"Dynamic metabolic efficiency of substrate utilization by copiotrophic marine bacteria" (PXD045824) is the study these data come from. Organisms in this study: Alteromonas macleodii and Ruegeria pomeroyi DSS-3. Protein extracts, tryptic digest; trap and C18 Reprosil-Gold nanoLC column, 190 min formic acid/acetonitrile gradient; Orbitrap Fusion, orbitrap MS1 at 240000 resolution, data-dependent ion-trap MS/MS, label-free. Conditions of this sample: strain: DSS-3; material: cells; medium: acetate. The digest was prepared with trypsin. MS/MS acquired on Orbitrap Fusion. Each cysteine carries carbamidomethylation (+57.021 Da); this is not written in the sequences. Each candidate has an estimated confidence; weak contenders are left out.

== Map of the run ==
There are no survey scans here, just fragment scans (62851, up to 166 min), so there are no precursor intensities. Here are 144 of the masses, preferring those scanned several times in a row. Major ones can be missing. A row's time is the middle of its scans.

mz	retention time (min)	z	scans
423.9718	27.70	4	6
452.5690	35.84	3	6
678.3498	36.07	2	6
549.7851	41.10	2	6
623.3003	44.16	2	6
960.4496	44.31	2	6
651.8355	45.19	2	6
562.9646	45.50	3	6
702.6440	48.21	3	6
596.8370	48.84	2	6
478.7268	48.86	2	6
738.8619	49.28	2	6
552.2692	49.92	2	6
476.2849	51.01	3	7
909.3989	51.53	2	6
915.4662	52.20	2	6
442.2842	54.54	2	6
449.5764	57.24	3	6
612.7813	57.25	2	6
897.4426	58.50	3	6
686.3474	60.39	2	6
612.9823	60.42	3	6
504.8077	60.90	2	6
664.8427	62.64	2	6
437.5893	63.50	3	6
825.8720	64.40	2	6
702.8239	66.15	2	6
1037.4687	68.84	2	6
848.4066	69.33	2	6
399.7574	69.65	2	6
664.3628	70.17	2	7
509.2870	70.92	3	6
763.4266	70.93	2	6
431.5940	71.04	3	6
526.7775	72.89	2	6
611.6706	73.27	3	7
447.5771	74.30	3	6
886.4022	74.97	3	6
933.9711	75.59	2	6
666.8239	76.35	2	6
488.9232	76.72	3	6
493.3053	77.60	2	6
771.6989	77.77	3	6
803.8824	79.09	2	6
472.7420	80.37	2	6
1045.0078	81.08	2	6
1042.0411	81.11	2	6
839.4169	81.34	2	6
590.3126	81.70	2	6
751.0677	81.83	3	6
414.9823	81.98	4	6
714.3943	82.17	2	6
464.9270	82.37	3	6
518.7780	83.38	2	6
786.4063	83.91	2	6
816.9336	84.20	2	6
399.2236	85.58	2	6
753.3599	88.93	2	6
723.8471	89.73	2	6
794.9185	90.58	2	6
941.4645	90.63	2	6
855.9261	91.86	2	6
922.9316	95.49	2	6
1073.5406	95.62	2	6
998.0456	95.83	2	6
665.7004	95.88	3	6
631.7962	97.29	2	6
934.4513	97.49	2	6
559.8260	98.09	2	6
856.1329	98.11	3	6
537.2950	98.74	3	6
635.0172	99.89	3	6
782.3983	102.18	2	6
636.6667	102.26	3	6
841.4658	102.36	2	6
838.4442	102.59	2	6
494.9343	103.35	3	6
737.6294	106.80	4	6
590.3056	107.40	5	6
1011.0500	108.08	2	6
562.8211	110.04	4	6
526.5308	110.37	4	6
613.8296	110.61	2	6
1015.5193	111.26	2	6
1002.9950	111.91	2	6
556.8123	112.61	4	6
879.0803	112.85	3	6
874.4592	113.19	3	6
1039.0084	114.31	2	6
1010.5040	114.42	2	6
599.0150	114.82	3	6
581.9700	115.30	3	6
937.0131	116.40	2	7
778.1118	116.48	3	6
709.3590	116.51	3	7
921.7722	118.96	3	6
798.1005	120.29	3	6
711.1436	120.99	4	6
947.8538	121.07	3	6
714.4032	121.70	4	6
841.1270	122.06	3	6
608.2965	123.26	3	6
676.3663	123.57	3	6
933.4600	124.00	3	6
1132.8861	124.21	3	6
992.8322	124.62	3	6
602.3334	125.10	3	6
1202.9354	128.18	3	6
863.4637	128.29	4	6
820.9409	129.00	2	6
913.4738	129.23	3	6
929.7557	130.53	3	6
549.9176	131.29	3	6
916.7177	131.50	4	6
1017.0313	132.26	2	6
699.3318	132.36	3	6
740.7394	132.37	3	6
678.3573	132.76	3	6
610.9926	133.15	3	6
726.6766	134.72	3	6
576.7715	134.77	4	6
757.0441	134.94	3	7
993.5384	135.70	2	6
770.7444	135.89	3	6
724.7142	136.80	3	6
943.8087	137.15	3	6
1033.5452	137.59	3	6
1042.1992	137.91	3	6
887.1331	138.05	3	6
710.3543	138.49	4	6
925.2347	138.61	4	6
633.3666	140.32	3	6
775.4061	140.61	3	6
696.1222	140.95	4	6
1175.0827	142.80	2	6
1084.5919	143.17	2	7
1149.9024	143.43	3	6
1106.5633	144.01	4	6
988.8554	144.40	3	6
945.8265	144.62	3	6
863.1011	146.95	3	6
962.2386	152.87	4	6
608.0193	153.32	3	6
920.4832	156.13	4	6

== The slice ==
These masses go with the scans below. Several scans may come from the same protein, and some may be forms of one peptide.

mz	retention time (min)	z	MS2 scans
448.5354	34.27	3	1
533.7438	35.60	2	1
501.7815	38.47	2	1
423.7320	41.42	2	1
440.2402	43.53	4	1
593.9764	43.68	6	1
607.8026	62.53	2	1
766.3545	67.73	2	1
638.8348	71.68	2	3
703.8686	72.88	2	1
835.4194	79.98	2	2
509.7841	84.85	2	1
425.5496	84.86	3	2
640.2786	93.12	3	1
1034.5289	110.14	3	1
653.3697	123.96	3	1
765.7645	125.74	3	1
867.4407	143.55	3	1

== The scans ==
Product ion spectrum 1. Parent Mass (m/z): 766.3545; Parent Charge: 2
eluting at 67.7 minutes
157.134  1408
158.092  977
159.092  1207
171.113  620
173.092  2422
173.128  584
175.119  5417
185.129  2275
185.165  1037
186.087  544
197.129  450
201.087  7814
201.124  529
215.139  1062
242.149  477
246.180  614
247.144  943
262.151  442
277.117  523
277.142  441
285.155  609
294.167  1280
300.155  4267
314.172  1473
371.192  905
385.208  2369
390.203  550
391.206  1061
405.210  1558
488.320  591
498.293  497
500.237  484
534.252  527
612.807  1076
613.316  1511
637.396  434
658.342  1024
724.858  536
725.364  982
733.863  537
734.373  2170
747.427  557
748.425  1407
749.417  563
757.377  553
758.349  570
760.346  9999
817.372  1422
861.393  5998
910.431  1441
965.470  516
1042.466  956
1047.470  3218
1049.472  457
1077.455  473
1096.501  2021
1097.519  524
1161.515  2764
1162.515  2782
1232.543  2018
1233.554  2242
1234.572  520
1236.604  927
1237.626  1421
Fragment matches: {"y1 +R": 175.119, "y3 +TE": 405.210, "y4 +E": 534.252, "y6 +PE": 760.346, "y7 +T": 861.393, "y8 +W": 1047.470, "y9 +N": 1161.515, "y10 +A": 1232.543, "b2 +AE": 201.087, "b3 +V": 300.155, "b4 +A": 371.192, "y1-NH3": 158.092, "a2": 173.092, "internal VA": 171.113, "internal AN": 186.087, "internal VAN": 285.155, "immonium W": 159.092, "y9 isotope": 1162.515, "y10 isotope": 1233.554}
Call: AEVANWTPEETER (99%)
Source protein: Formate dehydrogenase, alpha subunit, putative (SPO1796, Q5LSH2)

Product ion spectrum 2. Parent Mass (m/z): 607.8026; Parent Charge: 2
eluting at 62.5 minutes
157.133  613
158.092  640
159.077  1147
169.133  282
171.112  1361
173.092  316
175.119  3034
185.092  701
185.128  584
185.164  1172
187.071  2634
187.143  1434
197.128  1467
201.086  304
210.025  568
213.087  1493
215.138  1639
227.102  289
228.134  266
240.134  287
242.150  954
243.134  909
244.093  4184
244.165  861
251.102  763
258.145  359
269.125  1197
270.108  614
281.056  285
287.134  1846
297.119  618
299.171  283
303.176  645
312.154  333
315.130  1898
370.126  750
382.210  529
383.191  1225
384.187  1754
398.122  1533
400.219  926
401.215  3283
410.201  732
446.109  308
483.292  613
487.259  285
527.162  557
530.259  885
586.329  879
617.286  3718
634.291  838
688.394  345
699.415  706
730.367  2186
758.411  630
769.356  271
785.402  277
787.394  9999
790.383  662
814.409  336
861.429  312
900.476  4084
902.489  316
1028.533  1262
Fragment matches: {"y1 +R": 175.119, "y3 +PE": 401.215, "y4 +E": 530.259, "y5 +S": 617.286, "y6 +L": 730.367, "y7 +G": 787.394, "y8 +L": 900.476, "y10 +GA": 1028.533, "b2 +GE": 187.071, "b3 +G": 244.093, "b4 +A": 315.130, "y1-NH3": 158.092, "y2-NH3": 287.134, "y3-NH3": 384.187, "b4-H2O": 297.119, "b5-H2O": 410.201, "a2": 159.077, "internal AL-CO": 157.133, "internal LG": 171.112, "internal AL": 185.128, "internal EP": 227.102, "internal GLS-H2O": 240.134, "internal GAL": 242.150, "internal GLS": 258.145, "internal GALG": 299.171}
Call: GEGALGLSEPER (99%)
Source protein: Rieske 2Fe-2S domain protein (SPO3678, Q5LM85)

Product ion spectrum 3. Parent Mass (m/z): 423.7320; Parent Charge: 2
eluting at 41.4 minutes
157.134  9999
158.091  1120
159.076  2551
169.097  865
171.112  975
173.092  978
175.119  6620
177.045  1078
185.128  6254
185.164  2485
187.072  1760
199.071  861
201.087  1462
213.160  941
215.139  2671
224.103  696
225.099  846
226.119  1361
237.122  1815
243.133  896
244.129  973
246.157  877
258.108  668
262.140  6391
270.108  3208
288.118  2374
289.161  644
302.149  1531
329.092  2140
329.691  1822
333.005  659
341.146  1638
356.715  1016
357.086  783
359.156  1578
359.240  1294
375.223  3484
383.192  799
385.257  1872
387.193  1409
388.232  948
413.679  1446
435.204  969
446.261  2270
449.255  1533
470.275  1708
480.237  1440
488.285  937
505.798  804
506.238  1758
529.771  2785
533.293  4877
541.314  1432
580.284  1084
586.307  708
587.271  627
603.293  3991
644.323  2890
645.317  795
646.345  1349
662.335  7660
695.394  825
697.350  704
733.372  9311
Fragment matches: {"y2 +DK": 262.140, "y3 +L": 375.223, "y4 +A": 446.261, "y5 +S": 533.293, "y6 +E": 662.335, "y7 +A": 733.372, "b2 +LA": 185.128, "y2-H2O": 244.129, "y6-H2O": 644.323, "b4-H2O": 383.192, "a2": 157.134, "internal SA": 159.076, "internal AE-CO": 173.092, "internal AE": 201.087, "internal AES-H2O": 270.108, "internal AES": 288.118, "internal AESA": 359.156}
Call: LAESALDK (99%)
Source protein: Glycerol-3-phosphate dehydrogenase (glpD, Q5LVH0)

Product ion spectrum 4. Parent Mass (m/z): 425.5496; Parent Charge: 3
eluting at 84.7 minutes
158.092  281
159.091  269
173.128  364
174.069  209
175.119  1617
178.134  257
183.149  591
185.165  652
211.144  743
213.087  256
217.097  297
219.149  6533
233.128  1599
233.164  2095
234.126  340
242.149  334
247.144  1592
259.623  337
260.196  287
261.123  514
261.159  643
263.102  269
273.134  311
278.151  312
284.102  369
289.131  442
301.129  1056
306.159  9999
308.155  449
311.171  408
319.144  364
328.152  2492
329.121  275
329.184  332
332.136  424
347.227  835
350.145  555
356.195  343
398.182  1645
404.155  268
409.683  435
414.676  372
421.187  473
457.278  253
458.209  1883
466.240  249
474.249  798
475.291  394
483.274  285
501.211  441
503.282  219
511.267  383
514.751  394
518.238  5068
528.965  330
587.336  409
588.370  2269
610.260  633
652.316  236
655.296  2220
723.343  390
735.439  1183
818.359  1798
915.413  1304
Fragment matches: {"y1 +R": 175.119, "y2 +M": 306.159, "y3 +D": 421.187, "y4 +P": 518.238, "y4 2+": 259.623, "y5 +H": 655.296, "y5 2+": 328.152, "y6 +Y": 818.359, "y6 2+": 409.683, "y7 +P": 915.413, "y7 2+": 458.209, "y8 2+ +L": 514.751, "b2 +FV": 247.144, "b4 +LP": 457.278, "y1-NH3": 158.092, "y2-NH3": 289.131, "y3-NH3": 404.155, "y4-NH3": 501.211, "y5-H2O 2+": 319.144, "a2": 219.149, "internal LP-CO": 183.149, "internal LP": 211.144, "internal PD": 213.087, "internal PY-CO": 233.128, "internal PY": 261.123, "internal YH-CO": 273.134, "internal YH": 301.129, "internal HPD": 350.145, "internal PYH": 398.182, "internal LPYH": 511.267, "internal PYHPD": 610.260}
Call: FVLPYHPDMR (99%)
Source protein: Glycerol-3-phosphate dehydrogenase (glpD, Q5LVH0)

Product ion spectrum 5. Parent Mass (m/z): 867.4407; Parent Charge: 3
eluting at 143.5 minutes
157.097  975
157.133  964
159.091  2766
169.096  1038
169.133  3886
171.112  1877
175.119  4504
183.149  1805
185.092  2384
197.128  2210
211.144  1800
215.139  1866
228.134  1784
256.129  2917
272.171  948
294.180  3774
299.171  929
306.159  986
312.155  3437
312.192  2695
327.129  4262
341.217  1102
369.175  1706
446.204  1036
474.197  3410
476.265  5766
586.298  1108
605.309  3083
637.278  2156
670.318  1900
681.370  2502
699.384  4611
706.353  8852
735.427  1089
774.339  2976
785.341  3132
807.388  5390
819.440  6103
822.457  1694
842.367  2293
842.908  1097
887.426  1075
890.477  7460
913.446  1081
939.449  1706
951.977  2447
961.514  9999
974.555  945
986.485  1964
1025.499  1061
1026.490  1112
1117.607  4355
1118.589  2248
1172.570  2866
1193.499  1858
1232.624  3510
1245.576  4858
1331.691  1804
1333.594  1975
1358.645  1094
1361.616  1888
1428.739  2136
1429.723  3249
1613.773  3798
Fragment matches: {"y1 +R": 175.119, "y2 +M": 306.159, "y4 +GL": 476.265, "y5 +E": 605.309, "y6 +T": 706.353, "y7 +L": 819.440, "y8 +A": 890.477, "y9 +A": 961.514, "y11 +GV": 1117.607, "y12 +D": 1232.624, "y13 +V": 1331.691, "y14 +P": 1428.739, "b6": 586.298, "b7 +L": 699.384, "b11": 1025.499, "b12 +F": 1172.570, "b7-H2O": 681.370, "internal GV": 157.097, "internal PV-CO": 169.133, "internal VA": 171.112, "internal LP-CO": 183.149, "internal PV": 197.128, "internal LP": 211.144, "internal LT": 215.139, "internal AGV": 228.134, "internal AGVA": 299.171, "internal PVD": 312.155, "internal PGGD": 327.129, "internal GVAL": 341.217, "internal PVDG": 369.175, "internal PGGDF": 474.197, "immonium W": 159.091}
Call: WTAGVALPGGDFPVDGVAALTEGLMR (99%)
Source protein: Glycerol-3-phosphate dehydrogenase (glpD, Q5LVH0)

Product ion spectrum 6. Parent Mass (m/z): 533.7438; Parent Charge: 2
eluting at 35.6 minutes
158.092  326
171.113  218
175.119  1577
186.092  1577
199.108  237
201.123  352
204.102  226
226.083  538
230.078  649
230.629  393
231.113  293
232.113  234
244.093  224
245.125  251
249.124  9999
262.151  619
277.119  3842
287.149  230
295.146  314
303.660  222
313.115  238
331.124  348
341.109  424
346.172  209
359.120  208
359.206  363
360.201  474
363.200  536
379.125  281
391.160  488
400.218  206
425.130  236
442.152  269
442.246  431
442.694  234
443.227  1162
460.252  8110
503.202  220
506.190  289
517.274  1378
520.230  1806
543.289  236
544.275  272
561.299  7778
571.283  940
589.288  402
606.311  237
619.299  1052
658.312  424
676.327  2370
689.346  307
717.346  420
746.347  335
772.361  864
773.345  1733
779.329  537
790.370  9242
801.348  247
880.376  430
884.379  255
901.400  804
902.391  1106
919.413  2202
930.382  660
Fragment matches: {"y1 +R": 175.119, "y2 +S": 262.151, "y3 +T": 363.200, "y4 +P": 460.252, "y4 2+": 230.629, "y5 +T": 561.299, "y6 +D": 676.327, "y7 +N": 790.370, "y8 +E": 919.413, "b2 +FE": 277.119, "b3 +N": 391.160, "b4 +D": 506.190, "y1-NH3": 158.092, "y2-NH3": 245.125, "y3-NH3": 346.172, "y4-H2O": 442.246, "y4-NH3": 443.227, "y5-H2O": 543.289, "y5-NH3": 544.275, "y6-H2O": 658.312, "y7-H2O": 772.361, "y7-NH3": 773.345, "y8-H2O": 901.400, "y8-NH3": 902.391, "a2": 249.124, "internal TP-CO": 171.113, "internal TP": 199.108, "internal EN-H2O": 226.083, "internal ND": 230.078, "internal EN": 244.093, "internal NDT-H2O": 313.115, "internal NDT": 331.124, "internal END-H2O": 341.109, "internal END": 359.120}
Call: FENDTPTSR (99%)
Source protein: Glycerol-3-phosphate dehydrogenase (glpD, Q5LVH0)
Likely co-fragmented peptide: FRNNGQTCVCANR (3+, m/z 532.91): y3 360.201, y4 520.230, b5 589.288, y5 619.299, b6 717.346, y6 779.329, y7 880.376

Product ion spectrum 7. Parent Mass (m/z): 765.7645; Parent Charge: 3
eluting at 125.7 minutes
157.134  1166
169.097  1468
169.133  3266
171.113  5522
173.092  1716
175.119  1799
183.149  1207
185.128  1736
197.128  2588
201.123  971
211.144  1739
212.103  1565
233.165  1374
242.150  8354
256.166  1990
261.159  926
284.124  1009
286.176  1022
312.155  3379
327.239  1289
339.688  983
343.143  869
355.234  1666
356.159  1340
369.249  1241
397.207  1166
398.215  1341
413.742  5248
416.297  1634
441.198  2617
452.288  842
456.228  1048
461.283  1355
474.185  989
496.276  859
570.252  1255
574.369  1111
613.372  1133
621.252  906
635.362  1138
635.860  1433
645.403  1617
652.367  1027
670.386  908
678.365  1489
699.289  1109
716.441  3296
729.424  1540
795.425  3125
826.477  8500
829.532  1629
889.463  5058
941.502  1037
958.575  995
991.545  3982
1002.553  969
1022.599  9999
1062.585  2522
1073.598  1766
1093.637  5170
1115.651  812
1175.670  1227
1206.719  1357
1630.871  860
Fragment matches: {"y1 +R": 175.119, "y3 +LK": 416.297, "y6 +PTD": 729.424, "y7 2+ +P": 413.742, "y9 +PV": 1022.599, "y10 +A": 1093.637, "y11 +I": 1206.719, "y20 2+": 1062.585, "b2 +VA": 171.113, "b3 +A": 242.150, "b4 +L": 355.234, "b10": 941.502, "a4": 327.239, "internal AL-CO": 157.134, "internal AP": 169.097, "internal PV-CO": 169.133, "internal AL": 185.128, "internal PV": 197.128, "internal LS": 201.123, "internal FI-CO": 233.165, "internal AAL": 256.166, "internal FI": 261.159, "internal AALL": 369.249, "internal PPTDLK": 652.367}
Call: VAALLSGDVDFIAPVPPTDLKR selected as M+1 (90%)
Source protein: Oligopeptide/dipeptide ABC transporter, periplasmic substrate-binding protein (SPO3774, Q5LLZ1)

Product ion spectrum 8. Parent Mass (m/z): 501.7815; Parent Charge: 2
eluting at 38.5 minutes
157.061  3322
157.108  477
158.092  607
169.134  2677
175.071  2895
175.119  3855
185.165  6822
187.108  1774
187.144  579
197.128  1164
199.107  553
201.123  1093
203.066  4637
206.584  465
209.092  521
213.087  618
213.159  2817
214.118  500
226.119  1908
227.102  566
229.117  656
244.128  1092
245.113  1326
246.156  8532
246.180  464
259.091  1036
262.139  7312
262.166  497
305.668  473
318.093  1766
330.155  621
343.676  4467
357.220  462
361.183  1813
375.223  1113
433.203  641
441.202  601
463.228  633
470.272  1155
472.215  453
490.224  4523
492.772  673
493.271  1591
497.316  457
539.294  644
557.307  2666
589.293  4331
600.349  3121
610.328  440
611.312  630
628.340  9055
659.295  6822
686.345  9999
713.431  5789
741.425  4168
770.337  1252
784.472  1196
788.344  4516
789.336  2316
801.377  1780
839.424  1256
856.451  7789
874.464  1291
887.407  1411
Fragment matches: {"y2 +DK": 262.139, "y3 +L": 375.223, "b4": 470.272, "b5 +S": 557.307, "b6 +A": 628.340, "b7 +L": 741.425, "b8 +D": 856.451, "y2-H2O": 244.128, "y2-NH3": 245.113, "b5-H2O": 539.294, "b6-H2O": 610.328, "b6-NH3": 611.312, "b6-H2O 2+": 305.668, "b8-NH3": 839.424, "a6": 600.349, "a7": 713.431, "p-H2O 2+": 492.772, "p-NH3 2+": 493.271}
Call: RLAESALDK (99%)
Source protein: Glycerol-3-phosphate dehydrogenase (glpD, Q5LVH0)

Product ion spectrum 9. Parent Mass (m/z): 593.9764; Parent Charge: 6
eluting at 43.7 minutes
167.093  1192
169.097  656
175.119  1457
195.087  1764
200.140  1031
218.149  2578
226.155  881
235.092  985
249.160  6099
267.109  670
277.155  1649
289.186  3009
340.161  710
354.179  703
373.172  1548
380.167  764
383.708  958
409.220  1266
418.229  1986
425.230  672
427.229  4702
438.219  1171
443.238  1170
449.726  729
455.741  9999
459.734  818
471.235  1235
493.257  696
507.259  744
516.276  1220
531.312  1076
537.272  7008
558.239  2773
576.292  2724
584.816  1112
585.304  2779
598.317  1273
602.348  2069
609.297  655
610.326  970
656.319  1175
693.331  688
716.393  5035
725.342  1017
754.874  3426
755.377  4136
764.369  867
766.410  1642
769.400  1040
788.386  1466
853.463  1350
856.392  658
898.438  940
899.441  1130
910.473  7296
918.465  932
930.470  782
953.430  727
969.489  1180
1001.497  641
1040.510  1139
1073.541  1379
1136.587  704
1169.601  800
Fragment matches: none
Call: not identified

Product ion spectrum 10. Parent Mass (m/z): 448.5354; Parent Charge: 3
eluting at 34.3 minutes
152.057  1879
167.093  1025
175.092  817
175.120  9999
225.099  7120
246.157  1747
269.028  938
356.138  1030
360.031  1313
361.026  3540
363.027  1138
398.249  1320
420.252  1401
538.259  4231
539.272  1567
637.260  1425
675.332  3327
Fragment matches: {"y1 +R": 175.120, "y4 +TFD": 538.259, "y5 +H": 675.332, "b2 +SH": 225.099, "b3 +M": 356.138}
Call: SHMANQHTFDR (99%)
Source protein: Formate dehydrogenase, alpha subunit, putative (SPO1796, Q5LSH2)

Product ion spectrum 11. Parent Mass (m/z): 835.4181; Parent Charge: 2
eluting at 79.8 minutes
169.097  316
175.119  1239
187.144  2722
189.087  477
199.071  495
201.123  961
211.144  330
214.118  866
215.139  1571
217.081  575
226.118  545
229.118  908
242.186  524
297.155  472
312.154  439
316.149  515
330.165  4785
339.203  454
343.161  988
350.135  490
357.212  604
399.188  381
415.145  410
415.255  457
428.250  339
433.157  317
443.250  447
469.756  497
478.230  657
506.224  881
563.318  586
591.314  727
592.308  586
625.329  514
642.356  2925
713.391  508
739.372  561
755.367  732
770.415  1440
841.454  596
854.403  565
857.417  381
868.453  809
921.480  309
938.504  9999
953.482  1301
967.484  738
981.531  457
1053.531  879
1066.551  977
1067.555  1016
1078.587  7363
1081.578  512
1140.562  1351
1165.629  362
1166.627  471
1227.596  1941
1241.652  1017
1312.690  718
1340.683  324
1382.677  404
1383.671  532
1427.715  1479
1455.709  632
Fragment matches: {"y1 +R": 175.119, "y5": 642.356, "y6 +A": 713.391, "y7 +G": 770.415, "y8 +A": 841.454, "y9 +P": 938.504, "y9 2+": 469.756, "y10 +D": 1053.531, "y11 +S": 1140.562, "y12 +S": 1227.596, "y13 +L": 1340.683, "y14 +D": 1455.709, "b2 +TL": 215.139, "b3 +D": 330.165, "b4 +L": 443.250, "y5-NH3": 625.329, "y9-NH3": 921.480, "b3-H2O": 312.154, "a2": 187.144, "a4": 415.255, "internal PA": 169.097, "internal LS": 201.123, "internal PL": 211.144, "internal PAG": 226.118, "internal LD": 229.118, "internal PAGA": 297.155, "internal DLS": 316.149, "internal PLQ": 339.203}
Call: TLDLSSDPAGAPLQER (90%)
Source protein: Glycerol-3-phosphate dehydrogenase (glpD, Q5LVH0)
Likely co-fragmented peptide: LKDAYPILYTSATGR (2+, m/z 834.95): b2 242.186, b3 357.212, b4 428.250, b5 591.314, y6 592.308, y7 755.367, y8 868.453, y9 981.531, y10 1078.587, y11 1241.652, y12 1312.690, y13 1427.715

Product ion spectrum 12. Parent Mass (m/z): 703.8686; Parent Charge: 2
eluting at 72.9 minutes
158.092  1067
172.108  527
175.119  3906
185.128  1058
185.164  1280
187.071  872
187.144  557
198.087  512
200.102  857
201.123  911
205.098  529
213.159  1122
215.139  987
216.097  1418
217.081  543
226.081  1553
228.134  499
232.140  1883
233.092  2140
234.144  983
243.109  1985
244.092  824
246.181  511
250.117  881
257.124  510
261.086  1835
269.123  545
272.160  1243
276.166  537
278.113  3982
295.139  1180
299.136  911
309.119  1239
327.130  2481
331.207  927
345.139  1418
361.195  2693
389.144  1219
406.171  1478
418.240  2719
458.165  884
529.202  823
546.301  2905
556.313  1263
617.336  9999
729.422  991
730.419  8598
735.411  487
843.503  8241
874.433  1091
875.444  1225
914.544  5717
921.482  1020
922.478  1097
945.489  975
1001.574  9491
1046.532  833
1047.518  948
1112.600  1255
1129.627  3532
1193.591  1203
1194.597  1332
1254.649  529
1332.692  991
Fragment matches: {"y1 +R": 175.119, "y2 +G": 232.140, "y3 +V": 331.207, "y4 +S": 418.240, "y5 +Q": 546.301, "y6 +A": 617.336, "y7 +L": 730.419, "y8 +L": 843.503, "y9 +A": 914.544, "y10 +S": 1001.574, "y11 +Q": 1129.627, "b2 +YN": 278.113, "b3 +Q": 406.171, "y1-NH3": 158.092, "y11-NH3": 1112.600, "y11-H2O 2+": 556.313, "b2-NH3": 261.086, "b3-NH3": 389.144, "a2": 250.117, "internal AQ-CO": 172.108, "internal AL": 185.128, "internal QS-H2O": 198.087, "internal AQ": 200.102, "internal QS": 216.097, "internal NQ": 243.109, "internal SAL": 272.160}
Call: YNQSALLAQSVGR (90%)
Source protein: Competence protein F, putative (SPO0071, Q5LWM2)

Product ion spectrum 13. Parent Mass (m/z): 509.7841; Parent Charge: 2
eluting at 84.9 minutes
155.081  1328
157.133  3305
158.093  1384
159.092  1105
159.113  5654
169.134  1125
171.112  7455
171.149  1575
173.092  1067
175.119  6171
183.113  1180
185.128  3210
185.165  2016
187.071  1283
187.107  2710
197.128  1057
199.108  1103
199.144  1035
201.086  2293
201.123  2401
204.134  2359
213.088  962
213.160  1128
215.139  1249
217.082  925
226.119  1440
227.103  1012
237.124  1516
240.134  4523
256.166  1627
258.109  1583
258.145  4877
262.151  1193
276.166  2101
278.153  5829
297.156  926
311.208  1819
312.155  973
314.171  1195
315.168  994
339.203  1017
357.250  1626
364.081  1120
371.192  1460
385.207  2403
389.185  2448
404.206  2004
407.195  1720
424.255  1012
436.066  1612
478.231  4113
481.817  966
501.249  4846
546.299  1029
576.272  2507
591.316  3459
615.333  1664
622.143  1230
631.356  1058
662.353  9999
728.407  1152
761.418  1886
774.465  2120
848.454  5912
Fragment matches: {"y2 +MK": 278.153, "y3 +E": 407.195, "y4 +A": 478.231, "y5 +L": 591.316, "y6 +A": 662.353, "y7 +V": 761.418, "y8 +S": 848.454, "b2 +GL": 171.112, "b3 +S": 258.145, "y3-H2O": 389.185, "b3-H2O": 240.134, "b4-H2O": 339.203, "internal ALA": 256.166, "internal LAE": 314.171, "internal ALAE": 385.207}
Call: GLSVALAEMK (99%)
Source protein: Glycerol-3-phosphate dehydrogenase (glpD, Q5LVH0)

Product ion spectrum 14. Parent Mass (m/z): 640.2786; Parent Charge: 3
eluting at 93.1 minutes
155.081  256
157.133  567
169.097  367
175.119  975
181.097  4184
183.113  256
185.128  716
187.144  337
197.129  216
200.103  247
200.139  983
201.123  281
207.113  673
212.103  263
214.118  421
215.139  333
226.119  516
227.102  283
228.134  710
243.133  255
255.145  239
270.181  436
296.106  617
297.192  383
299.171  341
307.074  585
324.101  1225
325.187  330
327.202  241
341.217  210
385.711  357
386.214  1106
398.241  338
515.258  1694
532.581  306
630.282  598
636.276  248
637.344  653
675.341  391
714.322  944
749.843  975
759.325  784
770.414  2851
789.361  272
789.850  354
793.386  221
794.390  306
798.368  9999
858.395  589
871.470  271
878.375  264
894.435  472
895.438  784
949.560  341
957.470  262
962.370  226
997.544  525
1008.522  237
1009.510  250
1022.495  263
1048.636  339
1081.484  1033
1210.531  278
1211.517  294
Fragment matches: none
Call: unassigned

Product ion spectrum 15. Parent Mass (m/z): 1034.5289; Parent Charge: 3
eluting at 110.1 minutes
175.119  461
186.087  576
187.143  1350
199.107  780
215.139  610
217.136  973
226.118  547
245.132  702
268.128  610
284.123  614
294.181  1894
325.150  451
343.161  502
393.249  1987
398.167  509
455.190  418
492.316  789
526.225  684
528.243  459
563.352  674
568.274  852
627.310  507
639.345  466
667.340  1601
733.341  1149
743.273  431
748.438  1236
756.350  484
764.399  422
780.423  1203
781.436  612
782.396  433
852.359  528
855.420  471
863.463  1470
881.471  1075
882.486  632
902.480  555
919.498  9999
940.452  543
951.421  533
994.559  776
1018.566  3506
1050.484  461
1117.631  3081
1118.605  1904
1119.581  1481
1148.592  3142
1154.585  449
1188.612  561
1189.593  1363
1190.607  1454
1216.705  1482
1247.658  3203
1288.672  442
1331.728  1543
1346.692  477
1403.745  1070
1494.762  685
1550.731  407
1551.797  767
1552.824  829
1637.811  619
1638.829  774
Fragment matches: none
Call: no confident match
A peptide near this m/z would explain some peaks: MLAGGSGYDVVVPTGTFLQR (2+, m/z 1034.53): y1 175.119, b2 245.132, b9 852.359, y8 919.498, b10 951.421, y9 1018.566, y10 1117.631, y11 1216.705, y12 1331.728

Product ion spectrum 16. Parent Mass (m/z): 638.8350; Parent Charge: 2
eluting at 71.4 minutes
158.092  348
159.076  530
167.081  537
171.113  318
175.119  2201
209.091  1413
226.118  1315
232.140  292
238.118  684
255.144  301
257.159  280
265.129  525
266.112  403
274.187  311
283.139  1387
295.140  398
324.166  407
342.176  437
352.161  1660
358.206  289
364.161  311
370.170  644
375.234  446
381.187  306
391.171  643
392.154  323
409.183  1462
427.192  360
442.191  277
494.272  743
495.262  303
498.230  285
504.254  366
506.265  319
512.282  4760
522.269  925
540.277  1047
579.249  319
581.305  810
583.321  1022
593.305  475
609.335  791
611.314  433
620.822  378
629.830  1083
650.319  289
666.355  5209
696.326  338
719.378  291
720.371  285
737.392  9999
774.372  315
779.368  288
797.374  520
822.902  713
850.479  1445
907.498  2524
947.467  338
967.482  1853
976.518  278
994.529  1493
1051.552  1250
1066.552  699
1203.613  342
Fragment matches: none
Call: no confident match
A peptide near this m/z would explain some peaks: SANPTQDHVGLTDTFASR (3+, m/z 639.64): b2 159.076, y1 175.119, b4 370.170, y5 581.305, y6 696.326, y7 797.374, y9 967.482, y10 1066.552, y11 1203.613

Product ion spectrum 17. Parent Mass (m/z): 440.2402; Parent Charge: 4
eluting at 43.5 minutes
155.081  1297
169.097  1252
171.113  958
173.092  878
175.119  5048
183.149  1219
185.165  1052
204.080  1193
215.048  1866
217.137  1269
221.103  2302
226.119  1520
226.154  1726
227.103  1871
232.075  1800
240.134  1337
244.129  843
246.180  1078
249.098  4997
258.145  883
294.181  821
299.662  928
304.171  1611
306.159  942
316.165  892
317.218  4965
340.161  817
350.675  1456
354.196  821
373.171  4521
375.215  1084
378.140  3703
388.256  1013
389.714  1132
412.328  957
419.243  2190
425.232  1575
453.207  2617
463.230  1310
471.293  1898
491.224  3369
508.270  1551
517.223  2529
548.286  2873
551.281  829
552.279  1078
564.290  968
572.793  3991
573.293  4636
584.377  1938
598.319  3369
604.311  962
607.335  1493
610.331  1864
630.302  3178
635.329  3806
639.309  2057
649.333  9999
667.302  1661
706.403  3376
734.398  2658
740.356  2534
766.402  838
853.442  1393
Fragment matches: none
Call: unknown

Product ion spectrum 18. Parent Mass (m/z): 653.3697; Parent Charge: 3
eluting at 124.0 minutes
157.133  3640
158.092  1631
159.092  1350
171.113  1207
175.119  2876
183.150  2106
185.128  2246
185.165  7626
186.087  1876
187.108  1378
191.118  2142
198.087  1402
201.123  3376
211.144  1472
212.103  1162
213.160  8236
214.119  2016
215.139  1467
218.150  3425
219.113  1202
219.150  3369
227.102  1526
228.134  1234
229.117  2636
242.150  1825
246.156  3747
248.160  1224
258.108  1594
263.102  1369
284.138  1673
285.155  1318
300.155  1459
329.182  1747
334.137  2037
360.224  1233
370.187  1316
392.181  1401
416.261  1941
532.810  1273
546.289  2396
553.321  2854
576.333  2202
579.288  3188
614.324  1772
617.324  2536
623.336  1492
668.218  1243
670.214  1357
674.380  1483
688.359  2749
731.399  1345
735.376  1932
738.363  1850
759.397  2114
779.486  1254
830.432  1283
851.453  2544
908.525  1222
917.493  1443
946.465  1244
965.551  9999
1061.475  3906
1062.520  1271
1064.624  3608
Fragment matches: {"y1 +R": 175.119, "y4 +GAL": 416.261, "y5 +H": 553.321, "y7 +LI": 779.486, "y8 +E": 908.525, "y9 +G": 965.551, "y10 +V": 1064.624, "y10 2+": 532.810, "y12 2+ +PW": 674.380, "y14 2+ +GG": 731.399, "b2 +VL": 213.160, "y1-NH3": 158.092, "a2": 185.165, "internal AGG": 186.087, "internal GGP": 212.103, "internal GAL": 242.150, "internal VNA": 285.155, "internal GEL": 300.155, "immonium W": 159.092}
Call: VLVNAGGPWVGELIHGALR (99%)
Source protein: Glycerol-3-phosphate dehydrogenase (glpD, Q5LVH0)

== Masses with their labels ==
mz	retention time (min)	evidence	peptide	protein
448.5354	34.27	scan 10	SHMANQHTFDR	Formate dehydrogenase, alpha subunit, putative (Q5LSH2)
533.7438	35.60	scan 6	FENDTPTSR	glpD
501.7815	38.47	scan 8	RLAESALDK	glpD
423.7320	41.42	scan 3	LAESALDK	glpD
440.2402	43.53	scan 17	unknown	-
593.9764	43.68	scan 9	unknown	-
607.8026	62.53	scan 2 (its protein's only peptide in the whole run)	GEGALGLSEPER	Rieske 2Fe-2S domain protein (Q5LM85) (rests on one peptide)
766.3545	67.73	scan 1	AEVANWTPEETER	Formate dehydrogenase, alpha subunit, putative (Q5LSH2)
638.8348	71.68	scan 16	unknown	-
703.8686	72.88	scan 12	YNQSALLAQSVGR	Competence protein F, putative (Q5LWM2)
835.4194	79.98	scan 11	TLDLSSDPAGAPLQER	glpD
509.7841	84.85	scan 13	GLSVALAEMK	glpD
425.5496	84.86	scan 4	FVLPYHPDMR	glpD
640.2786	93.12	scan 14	unknown	-
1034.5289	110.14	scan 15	unknown	-
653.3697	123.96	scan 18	VLVNAGGPWVGELIHGALR	glpD
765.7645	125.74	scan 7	VAALLSGDVDFIAPVPPTDLKR selected as M+1	Oligopeptide/dipeptide ABC transporter, periplasmic substrate-binding protein (Q5LLZ1)
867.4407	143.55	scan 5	WTAGVALPGGDFPVDGVAALTEGLMR	glpD

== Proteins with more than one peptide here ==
- Scans 1 and 10: 2 peptides of Formate dehydrogenase, alpha subunit, putative (SPO1796, Q5LSH2). These scans cover residues 316-328 and 624-634 of its 964 residues.
- Scans 3, 4, 5, 6, 8, 11, 13 and 18: 8 peptides of Glycerol-3-phosphate dehydrogenase (glpD, Q5LVH0). These scans cover residues 31-40, 92-110, 149-164, 231-249, 389-397 and 409-434 of its 523 residues.